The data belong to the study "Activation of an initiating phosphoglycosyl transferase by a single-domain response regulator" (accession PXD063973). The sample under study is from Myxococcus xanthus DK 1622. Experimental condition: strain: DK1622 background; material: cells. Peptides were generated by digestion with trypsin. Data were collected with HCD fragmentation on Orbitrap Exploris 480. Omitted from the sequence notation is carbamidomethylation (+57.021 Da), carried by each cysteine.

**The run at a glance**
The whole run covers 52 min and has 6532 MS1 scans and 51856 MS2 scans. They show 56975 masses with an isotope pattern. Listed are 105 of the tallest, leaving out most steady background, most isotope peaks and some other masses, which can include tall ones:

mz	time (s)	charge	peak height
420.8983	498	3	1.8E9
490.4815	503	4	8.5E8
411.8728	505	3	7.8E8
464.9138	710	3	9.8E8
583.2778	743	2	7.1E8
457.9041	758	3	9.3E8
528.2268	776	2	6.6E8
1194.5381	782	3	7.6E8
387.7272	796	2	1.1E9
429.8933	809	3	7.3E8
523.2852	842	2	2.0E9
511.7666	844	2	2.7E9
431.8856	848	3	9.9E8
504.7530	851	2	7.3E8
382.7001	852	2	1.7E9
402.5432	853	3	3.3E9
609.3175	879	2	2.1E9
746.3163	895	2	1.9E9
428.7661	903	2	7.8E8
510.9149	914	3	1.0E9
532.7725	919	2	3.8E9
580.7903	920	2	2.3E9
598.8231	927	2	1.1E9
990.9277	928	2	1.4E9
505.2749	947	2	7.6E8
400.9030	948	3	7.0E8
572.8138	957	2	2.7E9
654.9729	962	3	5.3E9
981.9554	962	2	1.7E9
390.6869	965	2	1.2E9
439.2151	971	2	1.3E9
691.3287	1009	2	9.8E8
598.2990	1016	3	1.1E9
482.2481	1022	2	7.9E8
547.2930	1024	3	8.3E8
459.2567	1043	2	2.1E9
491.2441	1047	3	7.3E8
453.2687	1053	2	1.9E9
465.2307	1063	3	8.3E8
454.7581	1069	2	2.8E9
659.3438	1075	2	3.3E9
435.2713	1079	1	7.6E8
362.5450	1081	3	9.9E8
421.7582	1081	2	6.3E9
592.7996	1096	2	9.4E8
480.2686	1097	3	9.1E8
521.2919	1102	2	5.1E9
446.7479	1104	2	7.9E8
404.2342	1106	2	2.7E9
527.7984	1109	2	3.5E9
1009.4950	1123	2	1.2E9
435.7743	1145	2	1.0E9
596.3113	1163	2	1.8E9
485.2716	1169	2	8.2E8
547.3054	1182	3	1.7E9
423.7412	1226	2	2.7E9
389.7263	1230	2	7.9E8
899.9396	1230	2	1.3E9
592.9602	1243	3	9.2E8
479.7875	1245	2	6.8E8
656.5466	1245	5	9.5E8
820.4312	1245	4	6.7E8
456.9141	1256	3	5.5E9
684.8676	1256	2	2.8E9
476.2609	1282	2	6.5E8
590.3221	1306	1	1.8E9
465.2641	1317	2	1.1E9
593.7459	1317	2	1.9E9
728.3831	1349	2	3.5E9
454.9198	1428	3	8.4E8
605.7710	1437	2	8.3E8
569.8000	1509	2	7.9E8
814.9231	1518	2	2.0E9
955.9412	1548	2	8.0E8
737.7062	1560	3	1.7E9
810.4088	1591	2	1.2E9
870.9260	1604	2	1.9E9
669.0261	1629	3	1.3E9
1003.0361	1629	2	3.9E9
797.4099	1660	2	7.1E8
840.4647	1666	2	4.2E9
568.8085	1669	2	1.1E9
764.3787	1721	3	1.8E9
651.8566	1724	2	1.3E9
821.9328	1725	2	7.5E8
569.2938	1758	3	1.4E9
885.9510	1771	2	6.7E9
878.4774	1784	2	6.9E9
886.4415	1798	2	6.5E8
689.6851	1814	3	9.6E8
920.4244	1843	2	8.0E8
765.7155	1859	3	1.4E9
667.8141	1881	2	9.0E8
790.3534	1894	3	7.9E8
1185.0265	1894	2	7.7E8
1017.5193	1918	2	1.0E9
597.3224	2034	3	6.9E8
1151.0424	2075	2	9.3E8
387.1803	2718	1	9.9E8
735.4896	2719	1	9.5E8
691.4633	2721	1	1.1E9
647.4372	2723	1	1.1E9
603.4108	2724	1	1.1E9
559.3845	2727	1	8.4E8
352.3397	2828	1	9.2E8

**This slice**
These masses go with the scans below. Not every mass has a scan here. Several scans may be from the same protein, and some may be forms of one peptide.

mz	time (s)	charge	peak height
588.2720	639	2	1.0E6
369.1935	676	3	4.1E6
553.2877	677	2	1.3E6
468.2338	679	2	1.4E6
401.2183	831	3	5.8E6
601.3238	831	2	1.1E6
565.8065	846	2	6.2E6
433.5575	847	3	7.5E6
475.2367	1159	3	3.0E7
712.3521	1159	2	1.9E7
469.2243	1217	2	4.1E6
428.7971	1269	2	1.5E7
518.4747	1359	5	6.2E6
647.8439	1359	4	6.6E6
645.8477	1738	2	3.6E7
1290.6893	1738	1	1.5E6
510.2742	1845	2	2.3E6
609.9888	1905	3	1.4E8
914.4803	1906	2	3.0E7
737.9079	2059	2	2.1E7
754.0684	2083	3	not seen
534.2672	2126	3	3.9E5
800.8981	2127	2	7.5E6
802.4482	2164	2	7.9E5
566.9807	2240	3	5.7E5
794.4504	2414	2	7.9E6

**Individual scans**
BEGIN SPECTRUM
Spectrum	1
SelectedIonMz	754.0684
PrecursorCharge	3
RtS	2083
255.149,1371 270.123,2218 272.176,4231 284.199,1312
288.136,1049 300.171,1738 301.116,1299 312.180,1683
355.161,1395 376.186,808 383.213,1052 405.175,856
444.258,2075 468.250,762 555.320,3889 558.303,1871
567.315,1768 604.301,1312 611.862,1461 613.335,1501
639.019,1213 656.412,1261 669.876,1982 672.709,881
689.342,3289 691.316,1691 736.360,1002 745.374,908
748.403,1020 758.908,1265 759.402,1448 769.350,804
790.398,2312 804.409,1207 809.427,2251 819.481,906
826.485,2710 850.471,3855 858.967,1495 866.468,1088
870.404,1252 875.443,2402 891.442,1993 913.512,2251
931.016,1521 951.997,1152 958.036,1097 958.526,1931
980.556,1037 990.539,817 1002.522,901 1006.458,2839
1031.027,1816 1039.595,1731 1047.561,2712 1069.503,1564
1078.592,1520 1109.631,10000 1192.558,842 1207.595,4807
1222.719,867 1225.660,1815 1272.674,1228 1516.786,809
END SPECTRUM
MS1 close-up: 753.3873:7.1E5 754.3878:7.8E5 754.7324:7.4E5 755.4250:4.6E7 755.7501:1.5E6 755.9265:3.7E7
ID: DGQVVIRPIMYIALTYDHR
Confidence: 0.90
Could also be: nothing close
Marked peaks:
y2	312.180
y5	691.316
y6	804.409
y7	875.443
y15^2	931.016
y16^2	980.556
b3	301.116
b10	1109.631
b10^2	555.320
b11	1272.674
y11-H2O^2	689.342
prec-NH3^3	748.403

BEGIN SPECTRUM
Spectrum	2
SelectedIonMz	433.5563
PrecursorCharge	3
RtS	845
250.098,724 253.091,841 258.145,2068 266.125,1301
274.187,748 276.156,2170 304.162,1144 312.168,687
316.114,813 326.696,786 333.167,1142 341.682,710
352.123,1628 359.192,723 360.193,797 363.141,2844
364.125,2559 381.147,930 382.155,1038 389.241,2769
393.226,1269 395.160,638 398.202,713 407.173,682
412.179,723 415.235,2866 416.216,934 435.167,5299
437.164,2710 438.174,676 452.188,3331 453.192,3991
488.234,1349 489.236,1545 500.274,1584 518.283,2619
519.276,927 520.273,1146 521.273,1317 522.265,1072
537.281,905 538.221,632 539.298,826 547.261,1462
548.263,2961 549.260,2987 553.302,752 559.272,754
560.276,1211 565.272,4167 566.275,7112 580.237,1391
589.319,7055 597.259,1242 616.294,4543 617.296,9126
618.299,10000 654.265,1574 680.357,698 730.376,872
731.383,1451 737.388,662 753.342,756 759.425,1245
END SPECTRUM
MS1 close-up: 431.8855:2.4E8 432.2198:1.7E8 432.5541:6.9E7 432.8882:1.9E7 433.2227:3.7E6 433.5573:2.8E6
ID: N[Ammonia-loss]ADKQGLAELEK
Confidence: 0.60
Could also be: NADKQ[Ammonia-loss]GLAELEK (0.10)
Marked peaks for the first candidate:
y2	276.156
y3	389.241
y4	518.283
y5	589.319
y7	759.425
b4	412.179
b6	597.259
y2-H2O	258.145
y4-H2O	500.274
b4-NH3	395.160
b6-NH3	580.237

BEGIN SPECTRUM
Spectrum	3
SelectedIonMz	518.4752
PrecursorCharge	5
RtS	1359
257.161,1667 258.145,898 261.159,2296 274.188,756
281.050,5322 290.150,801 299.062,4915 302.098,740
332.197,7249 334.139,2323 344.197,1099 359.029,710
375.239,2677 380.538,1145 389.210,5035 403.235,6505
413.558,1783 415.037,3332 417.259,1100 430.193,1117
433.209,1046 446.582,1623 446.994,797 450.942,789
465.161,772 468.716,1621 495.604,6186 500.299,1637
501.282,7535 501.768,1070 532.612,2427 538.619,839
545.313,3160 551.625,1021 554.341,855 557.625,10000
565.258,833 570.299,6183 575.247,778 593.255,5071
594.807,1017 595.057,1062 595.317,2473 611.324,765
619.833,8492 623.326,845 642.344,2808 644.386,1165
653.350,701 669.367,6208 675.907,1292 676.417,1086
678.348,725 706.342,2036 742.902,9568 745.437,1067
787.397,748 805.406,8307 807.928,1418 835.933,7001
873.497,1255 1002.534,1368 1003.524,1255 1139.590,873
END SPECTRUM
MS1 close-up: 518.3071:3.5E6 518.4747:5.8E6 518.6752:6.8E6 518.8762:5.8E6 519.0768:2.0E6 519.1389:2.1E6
ID: VLKDEGYIGEFVVHEQTVQNKR
Confidence: 0.99
Could also be: nothing close
Marked peaks:
y3	417.259
y4	545.313
y5	644.386
y6	745.437
y7	873.497
y8	1002.534
y8^2	501.768
y9	1139.590
y9^2	570.299
y9^3	380.538
y10^2	619.833
y10^3	413.558
y11^2	669.367
y11^3	446.582
y12^2	742.902
y12^3	495.604
y13^3	538.619
y14^2	835.933
y14^3	557.625
y15^3	595.317
b6	642.344
b7	805.406
y10-NH3^2	611.324
b7-H2O	787.397
int(DEG)	302.098
int(GEF)	334.139
int(KDEG)	430.193
int(GEFV)	433.209
int(DEGY)	465.161

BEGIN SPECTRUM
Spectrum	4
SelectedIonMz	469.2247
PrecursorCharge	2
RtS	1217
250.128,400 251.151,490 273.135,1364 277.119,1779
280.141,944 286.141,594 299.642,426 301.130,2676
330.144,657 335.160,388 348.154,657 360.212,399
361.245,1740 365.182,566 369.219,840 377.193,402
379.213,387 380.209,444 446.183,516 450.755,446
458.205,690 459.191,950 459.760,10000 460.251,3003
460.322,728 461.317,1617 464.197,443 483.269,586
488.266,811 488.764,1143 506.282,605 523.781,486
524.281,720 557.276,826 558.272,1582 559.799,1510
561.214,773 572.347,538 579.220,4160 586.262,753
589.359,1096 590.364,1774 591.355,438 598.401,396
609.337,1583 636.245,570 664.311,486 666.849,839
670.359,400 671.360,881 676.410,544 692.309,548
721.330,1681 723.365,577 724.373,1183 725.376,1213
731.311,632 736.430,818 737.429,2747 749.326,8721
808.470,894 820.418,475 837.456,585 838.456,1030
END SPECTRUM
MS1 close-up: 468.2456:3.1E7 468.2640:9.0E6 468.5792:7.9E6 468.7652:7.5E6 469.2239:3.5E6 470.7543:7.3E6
ID: HYYDIGVA
Confidence: 0.95
Could also be: nothing close
Marked peaks:
b2	301.130
b3	464.197
b4	579.220
b5	692.309
b6	749.326
b3-H2O	446.183
b4-H2O	561.214
b6-H2O	731.311
a2	273.135
a5	664.311
a6	721.330
int(DIG)	286.141

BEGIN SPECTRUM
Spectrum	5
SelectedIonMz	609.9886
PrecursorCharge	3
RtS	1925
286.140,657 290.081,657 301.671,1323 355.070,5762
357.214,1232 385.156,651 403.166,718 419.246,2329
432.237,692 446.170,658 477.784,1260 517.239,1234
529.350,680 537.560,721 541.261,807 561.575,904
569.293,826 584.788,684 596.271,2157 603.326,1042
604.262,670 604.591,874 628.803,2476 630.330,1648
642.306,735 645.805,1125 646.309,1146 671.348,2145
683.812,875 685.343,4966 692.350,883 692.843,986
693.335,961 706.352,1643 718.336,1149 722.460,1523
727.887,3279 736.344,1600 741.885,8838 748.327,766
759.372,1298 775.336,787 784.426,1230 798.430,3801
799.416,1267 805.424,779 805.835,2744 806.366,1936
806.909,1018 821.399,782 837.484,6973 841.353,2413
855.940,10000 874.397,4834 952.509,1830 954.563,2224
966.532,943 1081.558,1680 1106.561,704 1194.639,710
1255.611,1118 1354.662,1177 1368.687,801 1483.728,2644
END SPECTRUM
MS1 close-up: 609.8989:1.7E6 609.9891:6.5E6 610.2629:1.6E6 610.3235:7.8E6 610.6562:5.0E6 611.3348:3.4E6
ID: VKECIEDPERLLLDV
Confidence: 0.99
Could also be: nothing close
Marked peaks:
y8	954.563
y8^2	477.784
b3	357.214
b4	517.239
b5	630.330
b6	759.372
b7	874.397
b10^2	628.803
b11^2	685.343
b12^2	741.885
b13^2	798.430
b14^2	855.940
int(ECI-H2O)	385.156
int(ECI)	403.166
int(PERLLL)	722.460
Probably mixed in: NKDFTDRDAQVLGLSTDSEFVHHAWR (5+), giving y3 432.237, y4 569.293, y5 706.352, y6 805.424

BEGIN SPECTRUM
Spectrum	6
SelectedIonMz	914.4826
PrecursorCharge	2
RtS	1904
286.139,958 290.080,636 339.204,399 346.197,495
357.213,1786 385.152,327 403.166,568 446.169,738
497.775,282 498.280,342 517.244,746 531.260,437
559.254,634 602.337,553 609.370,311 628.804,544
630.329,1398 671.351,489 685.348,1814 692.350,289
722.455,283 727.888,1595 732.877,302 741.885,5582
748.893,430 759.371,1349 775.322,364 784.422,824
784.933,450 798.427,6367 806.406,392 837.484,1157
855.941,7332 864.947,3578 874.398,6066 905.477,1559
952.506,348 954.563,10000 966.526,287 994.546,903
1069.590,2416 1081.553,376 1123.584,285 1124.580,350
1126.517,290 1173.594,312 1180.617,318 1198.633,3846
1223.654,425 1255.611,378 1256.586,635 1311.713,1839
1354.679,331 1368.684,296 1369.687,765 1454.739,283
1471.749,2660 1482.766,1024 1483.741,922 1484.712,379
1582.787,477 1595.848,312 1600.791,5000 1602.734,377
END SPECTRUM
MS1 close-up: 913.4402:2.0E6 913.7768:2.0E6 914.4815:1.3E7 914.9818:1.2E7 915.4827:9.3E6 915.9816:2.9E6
Same neutral mass as scan 5, in a different charge state and at about the same time. The peaks in common include that scan's b6, b7, b10^2, b11^2, b12^2, b13^2, b14^2 and y8.
ID: VKECIEDPERLLLDV
Confidence: 0.99
Could also be: nothing close
Marked peaks:
y3	346.197
y8	954.563
y9	1069.590
y10	1198.633
y11	1311.713
y12	1471.749
y13	1600.791
y14^2	864.947
b3	357.213
b4	517.244
b5	630.329
b6	759.371
b7	874.398
b10	1256.586
b10^2	628.804
b11	1369.687
b11^2	685.348
b12	1482.766
b12^2	741.885
b13	1595.848
b13^2	798.427
b14^2	855.941
y10-H2O	1180.617
y13-H2O	1582.787
b3-H2O	339.204
b12-H2O^2	732.877
a5	602.337
prec-H2O^2	905.477
int(EC)	290.080
int(ECI-H2O)	385.152
int(ECI)	403.166
int(KECI)	531.260
int(PERLL)	609.370
int(PERLLL)	722.455

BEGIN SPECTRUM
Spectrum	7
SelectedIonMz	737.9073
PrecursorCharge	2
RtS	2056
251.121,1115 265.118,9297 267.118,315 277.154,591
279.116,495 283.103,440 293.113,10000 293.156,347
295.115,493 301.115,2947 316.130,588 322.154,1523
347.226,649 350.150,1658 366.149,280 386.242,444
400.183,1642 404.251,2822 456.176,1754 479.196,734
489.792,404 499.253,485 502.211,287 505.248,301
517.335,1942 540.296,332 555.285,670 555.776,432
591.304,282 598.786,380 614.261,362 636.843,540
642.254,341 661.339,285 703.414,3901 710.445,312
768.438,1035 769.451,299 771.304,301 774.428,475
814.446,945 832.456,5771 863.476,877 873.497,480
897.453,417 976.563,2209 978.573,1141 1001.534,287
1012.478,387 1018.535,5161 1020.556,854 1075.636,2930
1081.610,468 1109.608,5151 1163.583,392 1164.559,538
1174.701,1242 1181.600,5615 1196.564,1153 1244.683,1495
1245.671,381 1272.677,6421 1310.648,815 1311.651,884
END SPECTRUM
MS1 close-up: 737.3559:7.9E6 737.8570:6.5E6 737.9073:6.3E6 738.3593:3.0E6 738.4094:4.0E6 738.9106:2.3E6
Compared with scan 1, this peptide measures about 785.38 Da lighter. Recurring here: that scan's b3, b10 and b11.
ID: DGQVVIRPIMYIA
Confidence: 0.99
Could also be: nothing close
Marked peaks:
y7	863.476
y8	976.563
y9	1075.636
y10	1174.701
b3	301.115
b4	400.183
b5	499.253
b7	768.438
b9	978.573
b9^2	489.792
b10	1109.608
b11	1272.677
b11^2	636.843
b3-H2O	283.103
a11	1244.683
int(PIMY)	505.248

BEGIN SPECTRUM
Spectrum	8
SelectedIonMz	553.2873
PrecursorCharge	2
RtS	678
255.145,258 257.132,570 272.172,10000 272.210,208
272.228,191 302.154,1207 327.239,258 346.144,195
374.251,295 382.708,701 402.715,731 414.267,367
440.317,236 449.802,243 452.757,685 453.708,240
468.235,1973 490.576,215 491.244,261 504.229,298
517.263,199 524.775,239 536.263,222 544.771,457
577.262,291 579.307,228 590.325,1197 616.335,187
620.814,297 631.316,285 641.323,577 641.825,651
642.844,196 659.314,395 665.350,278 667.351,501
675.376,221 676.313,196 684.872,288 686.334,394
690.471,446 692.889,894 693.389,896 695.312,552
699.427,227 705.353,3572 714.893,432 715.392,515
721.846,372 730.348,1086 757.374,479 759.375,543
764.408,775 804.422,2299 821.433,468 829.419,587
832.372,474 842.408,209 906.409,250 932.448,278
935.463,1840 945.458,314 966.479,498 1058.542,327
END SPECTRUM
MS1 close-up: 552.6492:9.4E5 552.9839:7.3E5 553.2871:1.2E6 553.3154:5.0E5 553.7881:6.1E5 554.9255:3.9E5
ID: GIMVDSEARK
Confidence: 0.99
Could also be: nothing close
Marked peaks:
y3	374.251
y5	590.325
y6	705.353
y7	804.422
y7^2	402.715
y8	935.463
y8^2	468.235
y9^2	524.775
b3	302.154
prec-NH3^2	544.771
int(MVD)	346.144
Probably mixed in: KVVLLHHVAGSQDPR (3+), giving y2 272.172, b3 327.239, y6 659.314, b6 690.471, y7 730.348, y8 829.419, y9 966.479

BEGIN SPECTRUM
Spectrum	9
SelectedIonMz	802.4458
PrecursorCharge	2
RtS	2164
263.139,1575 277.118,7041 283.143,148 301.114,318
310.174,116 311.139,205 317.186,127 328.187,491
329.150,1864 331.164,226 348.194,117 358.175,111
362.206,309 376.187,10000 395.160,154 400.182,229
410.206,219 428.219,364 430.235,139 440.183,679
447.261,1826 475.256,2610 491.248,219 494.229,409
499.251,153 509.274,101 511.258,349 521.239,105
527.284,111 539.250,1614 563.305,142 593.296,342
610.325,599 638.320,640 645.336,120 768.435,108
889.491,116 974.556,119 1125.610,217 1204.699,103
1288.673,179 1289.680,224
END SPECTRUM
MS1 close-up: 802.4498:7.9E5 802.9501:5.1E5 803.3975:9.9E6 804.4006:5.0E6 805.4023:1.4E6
Compared with scan 7, the neutral mass is about 129.08 Da heavier. Shared peaks include that scan's b3, b4, b5 and b7.
ID: DGQVVIRPIM[Oxidation]YIAL
Confidence: 0.70
Could also be: DGQVVIRP[Oxidation]IMYIAL (0.10)
Marked peaks for the first candidate:
b3	301.114
b4	400.182
b5	499.251
b7	768.435
b10	1125.610
b10^2	563.305
b11	1288.673
b11+i	1289.680

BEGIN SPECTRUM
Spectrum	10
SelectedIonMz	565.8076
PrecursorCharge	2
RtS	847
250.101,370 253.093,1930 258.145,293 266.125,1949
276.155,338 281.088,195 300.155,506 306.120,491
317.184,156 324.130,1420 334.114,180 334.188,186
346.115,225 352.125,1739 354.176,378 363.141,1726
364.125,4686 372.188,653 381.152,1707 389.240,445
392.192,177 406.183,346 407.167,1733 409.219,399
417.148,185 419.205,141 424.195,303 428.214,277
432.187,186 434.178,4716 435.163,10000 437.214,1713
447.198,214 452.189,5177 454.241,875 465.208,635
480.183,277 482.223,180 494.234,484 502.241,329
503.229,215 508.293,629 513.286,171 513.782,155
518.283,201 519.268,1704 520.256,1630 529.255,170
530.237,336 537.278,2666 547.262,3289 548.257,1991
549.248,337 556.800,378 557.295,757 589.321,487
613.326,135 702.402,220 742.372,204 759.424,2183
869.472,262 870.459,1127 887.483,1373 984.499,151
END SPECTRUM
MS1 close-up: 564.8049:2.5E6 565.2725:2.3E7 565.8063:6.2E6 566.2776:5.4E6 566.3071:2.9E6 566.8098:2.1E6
ID: DKQGLAELEK
Confidence: 0.90
Could also be: nothing close
Marked peaks:
y2	276.155
y3	389.240
y4	518.283
y5	589.321
y6	702.402
y7	759.424
y8	887.483
y9^2	508.293
b3	372.188
b6	613.326
b7	742.372
b9	984.499
y2-H2O	258.145
y8-H2O	869.472
y8-NH3	870.459
b3-H2O	354.176
prec-H2O^2	556.800
prec-NH3^2	557.295

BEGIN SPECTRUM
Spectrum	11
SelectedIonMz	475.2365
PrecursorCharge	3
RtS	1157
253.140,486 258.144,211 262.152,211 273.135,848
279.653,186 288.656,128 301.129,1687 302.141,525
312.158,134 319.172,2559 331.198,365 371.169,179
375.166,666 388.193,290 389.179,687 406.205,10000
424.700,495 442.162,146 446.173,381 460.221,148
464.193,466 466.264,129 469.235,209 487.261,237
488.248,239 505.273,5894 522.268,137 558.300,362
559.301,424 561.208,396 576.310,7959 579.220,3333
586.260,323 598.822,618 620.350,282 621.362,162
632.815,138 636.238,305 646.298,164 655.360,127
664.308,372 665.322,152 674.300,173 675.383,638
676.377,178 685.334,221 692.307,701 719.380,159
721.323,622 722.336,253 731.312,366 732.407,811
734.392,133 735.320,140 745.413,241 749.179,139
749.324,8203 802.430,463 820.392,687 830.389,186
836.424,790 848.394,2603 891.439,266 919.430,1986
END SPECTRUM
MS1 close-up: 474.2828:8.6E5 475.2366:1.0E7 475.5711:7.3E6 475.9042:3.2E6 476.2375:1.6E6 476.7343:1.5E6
Against scan 4, this peptide measures about 486.25 Da heavier. Recurring here: that scan's b2, b3, b4, b5 and b6.
ID: HYYDIGVAVSGSR
Confidence: 0.99
Could also be: nothing close
Marked peaks:
y2	262.152
y3	319.172
y4	406.205
y5	505.273
y5^2	253.140
y6	576.310
y6^2	288.656
y7	675.383
y8	732.407
b2	301.129
b3	464.193
b4	579.220
b5	692.307
b6	749.324
b6^2	375.166
b7	848.394
b7^2	424.700
b8	919.430
b8^2	460.221
y4-H2O	388.193
y4-NH3	389.179
y5-H2O	487.261
y5-NH3	488.248
y6-H2O	558.300
y6-H2O^2	279.653
b4-H2O	561.208
b6-H2O	731.312
b7-H2O	830.389
a2	273.135
a5	664.308
a8	891.439
prec-H2O^3	469.235
int(AVS)	258.144
int(YYD)	442.162

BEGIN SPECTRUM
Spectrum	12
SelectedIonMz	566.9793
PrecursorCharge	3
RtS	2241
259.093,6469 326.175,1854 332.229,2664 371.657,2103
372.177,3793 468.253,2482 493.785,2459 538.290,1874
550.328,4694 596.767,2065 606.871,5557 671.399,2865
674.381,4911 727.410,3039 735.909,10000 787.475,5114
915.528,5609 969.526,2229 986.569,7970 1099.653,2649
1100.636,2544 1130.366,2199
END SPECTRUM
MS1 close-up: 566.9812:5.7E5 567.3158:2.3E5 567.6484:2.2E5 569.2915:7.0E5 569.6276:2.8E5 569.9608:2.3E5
ID: DIEELLAQINDIGKK
Confidence: 0.99
Could also be: nothing close
Marked peaks:
y3	332.229
y6	674.381
y7	787.475
y8	915.528
y9	986.569
y9^2	493.785
y10	1099.653
y10^2	550.328
y11^2	606.871
y12^2	671.399
y13^2	735.909
y9-NH3	969.526
y13-NH3^2	727.410
int(EE)	259.093
int(IEE)	372.177

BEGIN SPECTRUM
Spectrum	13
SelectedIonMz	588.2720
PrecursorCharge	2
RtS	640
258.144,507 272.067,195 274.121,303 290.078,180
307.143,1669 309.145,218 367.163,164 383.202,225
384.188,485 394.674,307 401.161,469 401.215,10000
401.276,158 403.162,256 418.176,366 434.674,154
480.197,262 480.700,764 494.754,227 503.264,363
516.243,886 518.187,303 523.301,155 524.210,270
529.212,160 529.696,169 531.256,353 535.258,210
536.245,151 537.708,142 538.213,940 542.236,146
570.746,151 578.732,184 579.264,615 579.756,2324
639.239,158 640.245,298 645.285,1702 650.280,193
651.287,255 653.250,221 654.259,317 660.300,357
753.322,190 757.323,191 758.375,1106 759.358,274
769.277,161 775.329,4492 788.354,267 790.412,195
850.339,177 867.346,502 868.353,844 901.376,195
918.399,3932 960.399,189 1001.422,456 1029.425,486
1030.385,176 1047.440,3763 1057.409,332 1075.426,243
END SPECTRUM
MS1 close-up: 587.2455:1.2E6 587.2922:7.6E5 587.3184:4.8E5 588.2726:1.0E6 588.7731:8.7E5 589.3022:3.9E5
ID: KECIEDPER
Confidence: 0.99
Could also be: nothing close
Marked peaks:
y3	401.215
y4	516.243
y5	645.285
y6	758.375
y7	918.399
y8	1047.440
b2	258.144
b3	418.176
b4	531.256
b5	660.300
b6	775.329
b8	1001.422
y3-H2O	383.202
y3-NH3	384.188
y7-NH3	901.376
y8-H2O	1029.425
b6-H2O	757.323
a4	503.264
prec-H2O^2	579.264
prec-NH3^2	579.756
int(CI)	274.121
int(EC)	290.078
int(ECI)	403.162

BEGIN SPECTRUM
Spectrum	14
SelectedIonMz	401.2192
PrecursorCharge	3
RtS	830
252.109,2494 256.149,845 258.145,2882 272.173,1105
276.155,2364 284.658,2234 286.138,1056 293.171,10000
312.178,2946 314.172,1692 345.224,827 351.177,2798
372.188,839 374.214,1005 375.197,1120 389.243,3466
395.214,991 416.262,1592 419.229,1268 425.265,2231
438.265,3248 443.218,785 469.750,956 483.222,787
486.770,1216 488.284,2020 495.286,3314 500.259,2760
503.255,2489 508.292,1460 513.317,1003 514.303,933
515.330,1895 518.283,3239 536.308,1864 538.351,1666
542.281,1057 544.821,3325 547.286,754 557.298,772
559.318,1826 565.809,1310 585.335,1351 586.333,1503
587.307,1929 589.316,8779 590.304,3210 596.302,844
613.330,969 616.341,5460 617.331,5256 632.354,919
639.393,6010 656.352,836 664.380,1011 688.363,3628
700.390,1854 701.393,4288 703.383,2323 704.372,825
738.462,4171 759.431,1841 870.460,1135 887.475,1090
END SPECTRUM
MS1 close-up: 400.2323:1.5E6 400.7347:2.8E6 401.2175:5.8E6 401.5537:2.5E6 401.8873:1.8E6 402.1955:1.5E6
Relative to scan 10, the neutral mass is about 71.04 Da heavier. The peaks in common include that scan's y2, y3, y4, y5, y7, y8 and y9^2. Moved by the same mass: scan 10's b3 to 443.218 (b4 here).
ID: ADKQGLAELEK
Confidence: 0.99
Could also be: nothing close
Marked peaks:
y2	276.155
y3	389.243
y4	518.283
y5	589.316
y7	759.431
y8	887.475
y9^2	508.292
y10^2	565.809
b4	443.218
b6	613.330
y2-H2O	258.145
y8-NH3	870.460
y10-NH3^2	557.298
b5-NH3	483.222
b6-NH3	596.302
a6	585.335
prec-H2O^3	395.214
int(LAE)	314.172
int(DKQ)	372.188

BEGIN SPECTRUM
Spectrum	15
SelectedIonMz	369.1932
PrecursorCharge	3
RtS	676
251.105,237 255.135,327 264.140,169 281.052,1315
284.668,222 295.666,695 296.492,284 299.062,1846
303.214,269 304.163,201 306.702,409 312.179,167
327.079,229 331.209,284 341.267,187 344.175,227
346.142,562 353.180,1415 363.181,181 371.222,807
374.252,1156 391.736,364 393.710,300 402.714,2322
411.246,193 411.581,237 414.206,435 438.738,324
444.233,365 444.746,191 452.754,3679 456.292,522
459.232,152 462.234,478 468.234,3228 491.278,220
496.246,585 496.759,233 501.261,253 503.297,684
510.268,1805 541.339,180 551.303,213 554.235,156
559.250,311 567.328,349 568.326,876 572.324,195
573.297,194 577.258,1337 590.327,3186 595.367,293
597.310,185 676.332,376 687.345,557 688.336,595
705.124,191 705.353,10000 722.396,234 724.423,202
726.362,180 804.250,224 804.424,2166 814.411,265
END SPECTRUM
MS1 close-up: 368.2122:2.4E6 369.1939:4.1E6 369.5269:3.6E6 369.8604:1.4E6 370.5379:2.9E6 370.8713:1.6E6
Same neutral mass as scan 8, in a different charge state and at about the same time. Recurring here: that scan's y3, y5, y6, y7, y7^2 and y8^2.
ID: GIMVDSEARK
Confidence: 0.99
Could also be: nothing close
Marked peaks:
y2	303.214
y3	374.252
y4	503.297
y5	590.327
y5^2	295.666
y6	705.353
y6^2	353.180
y7	804.424
y7^2	402.714
y8^2	468.234
y5-H2O	572.324
y5-NH3	573.297
y6-H2O	687.345
y6-NH3	688.336
y6-H2O^2	344.175
y7-H2O^2	393.710
y8-H2O^2	459.232
int(MVD)	346.142

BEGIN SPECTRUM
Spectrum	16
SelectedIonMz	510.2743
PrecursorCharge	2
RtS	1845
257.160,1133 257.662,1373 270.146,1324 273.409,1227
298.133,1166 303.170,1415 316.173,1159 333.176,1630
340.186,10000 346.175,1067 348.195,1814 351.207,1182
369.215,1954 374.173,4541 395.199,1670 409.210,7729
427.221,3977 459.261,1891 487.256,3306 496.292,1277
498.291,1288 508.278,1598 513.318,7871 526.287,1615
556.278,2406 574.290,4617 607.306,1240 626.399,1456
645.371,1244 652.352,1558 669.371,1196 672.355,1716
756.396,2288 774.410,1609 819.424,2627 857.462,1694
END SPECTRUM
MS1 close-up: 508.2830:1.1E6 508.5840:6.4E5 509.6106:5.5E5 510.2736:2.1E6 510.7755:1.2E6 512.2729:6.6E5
ID: TVFPEISVQ
Confidence: 0.99
Could also be: nothing close
Marked peaks:
y3	333.176
y6	672.355
y7	819.424
b3	348.195
b5	574.290
b7	774.410
b5-H2O	556.278
b6-H2O	669.371
b7-H2O	756.396
int(PEI)	340.186
int(FPE)	374.173
int(PEIS)	427.221
int(FPEI)	487.256
int(PEISV)	526.287

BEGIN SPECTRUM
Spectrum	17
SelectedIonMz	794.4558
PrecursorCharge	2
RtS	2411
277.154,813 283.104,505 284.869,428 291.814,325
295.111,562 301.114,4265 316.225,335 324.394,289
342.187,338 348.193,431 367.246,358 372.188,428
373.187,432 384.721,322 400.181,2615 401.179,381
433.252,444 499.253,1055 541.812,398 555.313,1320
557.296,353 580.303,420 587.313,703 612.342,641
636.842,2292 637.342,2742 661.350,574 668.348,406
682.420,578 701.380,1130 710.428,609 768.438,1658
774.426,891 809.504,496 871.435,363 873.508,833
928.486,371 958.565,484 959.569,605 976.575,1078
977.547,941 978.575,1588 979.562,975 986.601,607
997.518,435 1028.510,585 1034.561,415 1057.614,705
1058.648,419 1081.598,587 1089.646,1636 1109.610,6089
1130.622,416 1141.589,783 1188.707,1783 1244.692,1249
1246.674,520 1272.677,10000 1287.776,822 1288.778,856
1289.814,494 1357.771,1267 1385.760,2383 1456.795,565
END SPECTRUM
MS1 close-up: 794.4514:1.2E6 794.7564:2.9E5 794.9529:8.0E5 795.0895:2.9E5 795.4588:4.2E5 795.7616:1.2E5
Relative to scan 7, the neutral mass is about 113.10 Da heavier. Recurring here: scan 7's b3, b4, b5, b7, b9, b10, b11 and b11^2. Moved by the same mass: that scan's y7 to 976.575 (y8 here), y8 to 1089.646 (y9 here), y9 to 1188.707 (y10 here), y10 to 1287.776 (y11 here).
ID: DGQVVIRPIMYIAL
Confidence: 0.90
Could also be: nothing close
Marked peaks:
y3	316.225
y8	976.575
y9	1089.646
y10	1188.707
y11	1287.776
b3	301.114
b4	400.181
b5	499.253
b6	612.342
b7	768.438
b7^2	384.721
b8^2	433.252
b9	978.575
b10	1109.610
b10^2	555.313
b11	1272.677
b11^2	636.842
b12	1385.760
b13	1456.795
b3-H2O	283.104
a4	372.188
a12	1357.771
int(YI)	277.154
int(MY)	295.111
int(PIM)	342.187
int(YIA)	348.193
int(IRP)	367.246
b11^2+i	637.342
y11+i	1288.778

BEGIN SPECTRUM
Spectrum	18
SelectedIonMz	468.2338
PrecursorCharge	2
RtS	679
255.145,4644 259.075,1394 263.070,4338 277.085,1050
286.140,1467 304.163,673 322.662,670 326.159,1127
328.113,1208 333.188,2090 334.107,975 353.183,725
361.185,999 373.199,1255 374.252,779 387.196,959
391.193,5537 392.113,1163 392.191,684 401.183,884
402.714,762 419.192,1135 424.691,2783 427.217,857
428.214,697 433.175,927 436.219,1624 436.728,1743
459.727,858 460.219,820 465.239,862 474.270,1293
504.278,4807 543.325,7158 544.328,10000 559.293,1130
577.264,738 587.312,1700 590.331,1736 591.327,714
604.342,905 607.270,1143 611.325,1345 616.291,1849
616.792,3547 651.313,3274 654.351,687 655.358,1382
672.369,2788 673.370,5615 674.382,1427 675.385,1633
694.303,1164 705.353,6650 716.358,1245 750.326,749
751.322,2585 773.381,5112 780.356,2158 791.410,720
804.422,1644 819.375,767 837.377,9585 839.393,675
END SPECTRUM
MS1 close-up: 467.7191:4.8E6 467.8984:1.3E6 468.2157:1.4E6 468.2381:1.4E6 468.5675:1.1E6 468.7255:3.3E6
Compared with scan 15, the neutral mass is about 170.10 Da lighter. Recurring here: that scan's y3, y5, y6, y6^2, y7 and y7^2.
ID: MVDSEARK
Confidence: 0.75
Could also be: nothing close
Marked peaks:
y3	374.252
y5	590.331
y6	705.353
y6^2	353.183
y7	804.422
y7^2	402.714
b4	433.175
prec-NH3^2	459.727

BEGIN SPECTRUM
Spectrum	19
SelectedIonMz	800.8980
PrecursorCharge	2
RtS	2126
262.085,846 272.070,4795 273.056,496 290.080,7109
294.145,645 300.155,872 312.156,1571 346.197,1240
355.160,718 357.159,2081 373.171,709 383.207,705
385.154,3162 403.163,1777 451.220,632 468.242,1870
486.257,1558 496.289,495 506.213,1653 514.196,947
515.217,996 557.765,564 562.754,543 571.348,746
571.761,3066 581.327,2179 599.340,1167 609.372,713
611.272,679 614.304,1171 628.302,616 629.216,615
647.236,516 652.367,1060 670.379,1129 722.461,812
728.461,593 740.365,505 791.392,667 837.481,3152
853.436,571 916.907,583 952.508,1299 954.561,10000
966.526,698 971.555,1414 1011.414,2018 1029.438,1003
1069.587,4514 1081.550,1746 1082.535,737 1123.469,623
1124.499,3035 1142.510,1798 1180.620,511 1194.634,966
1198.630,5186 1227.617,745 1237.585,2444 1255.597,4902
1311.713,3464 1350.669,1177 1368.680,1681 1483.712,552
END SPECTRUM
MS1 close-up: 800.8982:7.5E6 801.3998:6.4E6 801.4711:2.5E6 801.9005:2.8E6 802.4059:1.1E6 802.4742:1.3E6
Relative to scan 5, this peptide measures about 227.16 Da lighter. Shared peaks include that scan's y8. Moved by the same mass, divided by the ion's charge: scan 5's b4 to 290.080 (b2 here), b5 to 403.163 (b3 here), b7 to 647.236 (b5 here), b10^2 to 515.217 (b8^2 here), b11^2 to 571.761 (b9^2 here).
ID: ECIEDPERLLLDV
Confidence: 0.99
Could also be: nothing close
Marked peaks:
y3	346.197
y6	728.461
y8	954.561
y9	1069.587
y10	1198.630
y11	1311.713
b2	290.080
b3	403.163
b5	647.236
b8	1029.438
b8^2	515.217
b9	1142.510
b9^2	571.761
b10	1255.597
b10^2	628.302
b11	1368.680
b12	1483.712
y10-H2O	1180.620
b2-H2O	272.070
b3-H2O	385.154
b4-H2O	514.196
b8-H2O	1011.414
b8-H2O^2	506.213
b9-H2O	1124.499
b9-H2O^2	562.754
b10-H2O	1237.585
b11-H2O	1350.669
a2	262.085
int(PERL)	496.289
int(PERLL)	609.372

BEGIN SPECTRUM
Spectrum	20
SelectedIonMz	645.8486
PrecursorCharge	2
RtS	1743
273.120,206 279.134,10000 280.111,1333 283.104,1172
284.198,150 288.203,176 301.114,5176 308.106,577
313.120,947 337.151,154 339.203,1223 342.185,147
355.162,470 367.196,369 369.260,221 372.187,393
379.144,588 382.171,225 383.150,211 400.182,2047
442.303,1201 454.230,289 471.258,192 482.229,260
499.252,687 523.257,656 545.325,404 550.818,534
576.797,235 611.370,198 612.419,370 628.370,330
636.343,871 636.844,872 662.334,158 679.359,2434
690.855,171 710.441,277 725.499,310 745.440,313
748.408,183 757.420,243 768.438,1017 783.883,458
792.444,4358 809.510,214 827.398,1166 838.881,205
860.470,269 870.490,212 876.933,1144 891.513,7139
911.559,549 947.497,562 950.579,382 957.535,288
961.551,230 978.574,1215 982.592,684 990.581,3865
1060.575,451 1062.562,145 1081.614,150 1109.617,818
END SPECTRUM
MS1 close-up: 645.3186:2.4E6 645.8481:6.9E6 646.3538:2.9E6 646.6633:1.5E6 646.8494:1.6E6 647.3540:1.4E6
Relative to scan 7, the neutral mass is about 184.12 Da lighter. Recurring here: scan 7's b3, b4, b5, b7, b9 and b10. Moved by the same mass: that scan's y7 to 679.359 (y5 here), y8 to 792.444 (y6 here), y9 to 891.513 (y7 here), y10 to 990.581 (y8 here).
ID: DGQVVIRPIMY
Confidence: 0.99
Could also be: nothing close
Marked peaks:
y2	313.120
y4	523.257
y5	679.359
y6	792.444
y7	891.513
y8	990.581
b3	301.114
b4	400.182
b5	499.252
b7	768.438
b9	978.574
b10	1109.617
y5-NH3	662.334
b3-H2O	283.104
b4-H2O	382.171
b5-NH3	482.229
b9-NH3	961.551
a3	273.120
a4	372.187
a5	471.258
a9	950.579
a10	1081.614
prec-H2O^2	636.844
int(PIM)	342.185
int(VIR)	369.260

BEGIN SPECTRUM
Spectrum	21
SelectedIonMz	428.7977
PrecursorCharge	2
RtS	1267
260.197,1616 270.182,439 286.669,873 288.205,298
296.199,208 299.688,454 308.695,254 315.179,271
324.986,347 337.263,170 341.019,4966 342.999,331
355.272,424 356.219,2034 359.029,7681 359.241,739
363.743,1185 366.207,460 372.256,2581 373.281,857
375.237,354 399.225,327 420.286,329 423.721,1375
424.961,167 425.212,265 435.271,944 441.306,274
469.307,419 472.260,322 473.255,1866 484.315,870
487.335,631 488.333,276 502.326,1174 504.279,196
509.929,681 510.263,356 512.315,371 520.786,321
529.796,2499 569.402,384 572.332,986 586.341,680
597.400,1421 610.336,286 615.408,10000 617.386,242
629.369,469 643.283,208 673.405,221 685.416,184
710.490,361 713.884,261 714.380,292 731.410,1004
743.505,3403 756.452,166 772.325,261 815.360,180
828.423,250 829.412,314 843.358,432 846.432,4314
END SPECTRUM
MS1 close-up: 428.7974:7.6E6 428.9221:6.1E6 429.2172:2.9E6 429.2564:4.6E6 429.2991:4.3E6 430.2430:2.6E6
ID: LKLEIIK
Confidence: 0.50
Could also be: LKLELLK (0.50)
Marked peaks for the first candidate:
y2	260.197
y3	373.281
y4	502.326
y5	615.408
y6	743.505
y6^2	372.256
b3	355.272
b4	484.315
b5	597.400
b6	710.490
y6-NH3^2	363.743
b3-H2O	337.263
a5	569.402
prec-NH3^2	420.286
int(LEI)	356.219
int(LEII)	469.307
Probably mixed in: WGGRENEEAIHFLR (4+), giving y2 288.205, y3 435.271, y4 572.332, y5 685.416, y6 756.452

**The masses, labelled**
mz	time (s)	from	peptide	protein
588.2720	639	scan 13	KECIEDPER	sucB
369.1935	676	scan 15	GIMVDSEARK	rpsH
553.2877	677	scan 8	GIMVDSEARK	rpsH
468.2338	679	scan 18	MVDSEARK (uncertain)	rpsH, if the peptide is right
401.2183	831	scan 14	ADKQGLAELEK	sucB
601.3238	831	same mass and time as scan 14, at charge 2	ADKQGLAELEK	sucB
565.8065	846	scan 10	DKQGLAELEK	sucB
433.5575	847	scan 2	N[Ammonia-loss]ADKQGLAELEK (uncertain)	sucB, if the peptide is right
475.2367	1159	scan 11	HYYDIGVAVSGSR	sucB
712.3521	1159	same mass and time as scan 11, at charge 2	HYYDIGVAVSGSR	sucB
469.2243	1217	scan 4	HYYDIGVA	sucB
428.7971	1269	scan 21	LKLEIIK (I or L uncertain)	rpsH
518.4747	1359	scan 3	VLKDEGYIGEFVVHEQTVQNKR	rpsH
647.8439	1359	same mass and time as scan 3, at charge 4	VLKDEGYIGEFVVHEQTVQNKR	rpsH
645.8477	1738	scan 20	DGQVVIRPIMY	sucB
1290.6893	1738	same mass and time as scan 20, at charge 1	DGQVVIRPIMY	sucB
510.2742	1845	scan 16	TVFPEISVQ	rpsH
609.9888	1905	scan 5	VKECIEDPERLLLDV	sucB
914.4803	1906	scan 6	VKECIEDPERLLLDV	sucB
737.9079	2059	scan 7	DGQVVIRPIMYIA	sucB
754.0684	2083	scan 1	DGQVVIRPIMYIALTYDHR	sucB
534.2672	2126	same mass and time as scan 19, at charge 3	ECIEDPERLLLDV	sucB
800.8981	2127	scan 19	ECIEDPERLLLDV	sucB
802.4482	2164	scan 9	DGQVVIRPIM[Oxidation]YIAL (uncertain)	sucB, if the peptide is right
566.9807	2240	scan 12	DIEELLAQINDIGKK	pilO
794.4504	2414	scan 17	DGQVVIRPIMYIAL	sucB

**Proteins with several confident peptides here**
- Scans 1, 4, 5, 6, 7, 10, 11, 13, 14, 17, 19 and 20: 11 peptides of Dihydrolipoyllysine-residue succinyltransferase component of 2-oxoglutarate dehydrogenase complex (sucB, Q1CZK2). These scans cover residues 258-270, 280-290, 352-370 and 384-398 of its 398 residues. Scans 2 and 9 may belong here too.
- Scans 3, 8, 15, 16 and 21: 4 peptides of Small ribosomal subunit protein uS8 (rpsH, Q1D761). These scans cover residues 32-69 and 117-126 of its 138 residues. Scan 18 may belong here too.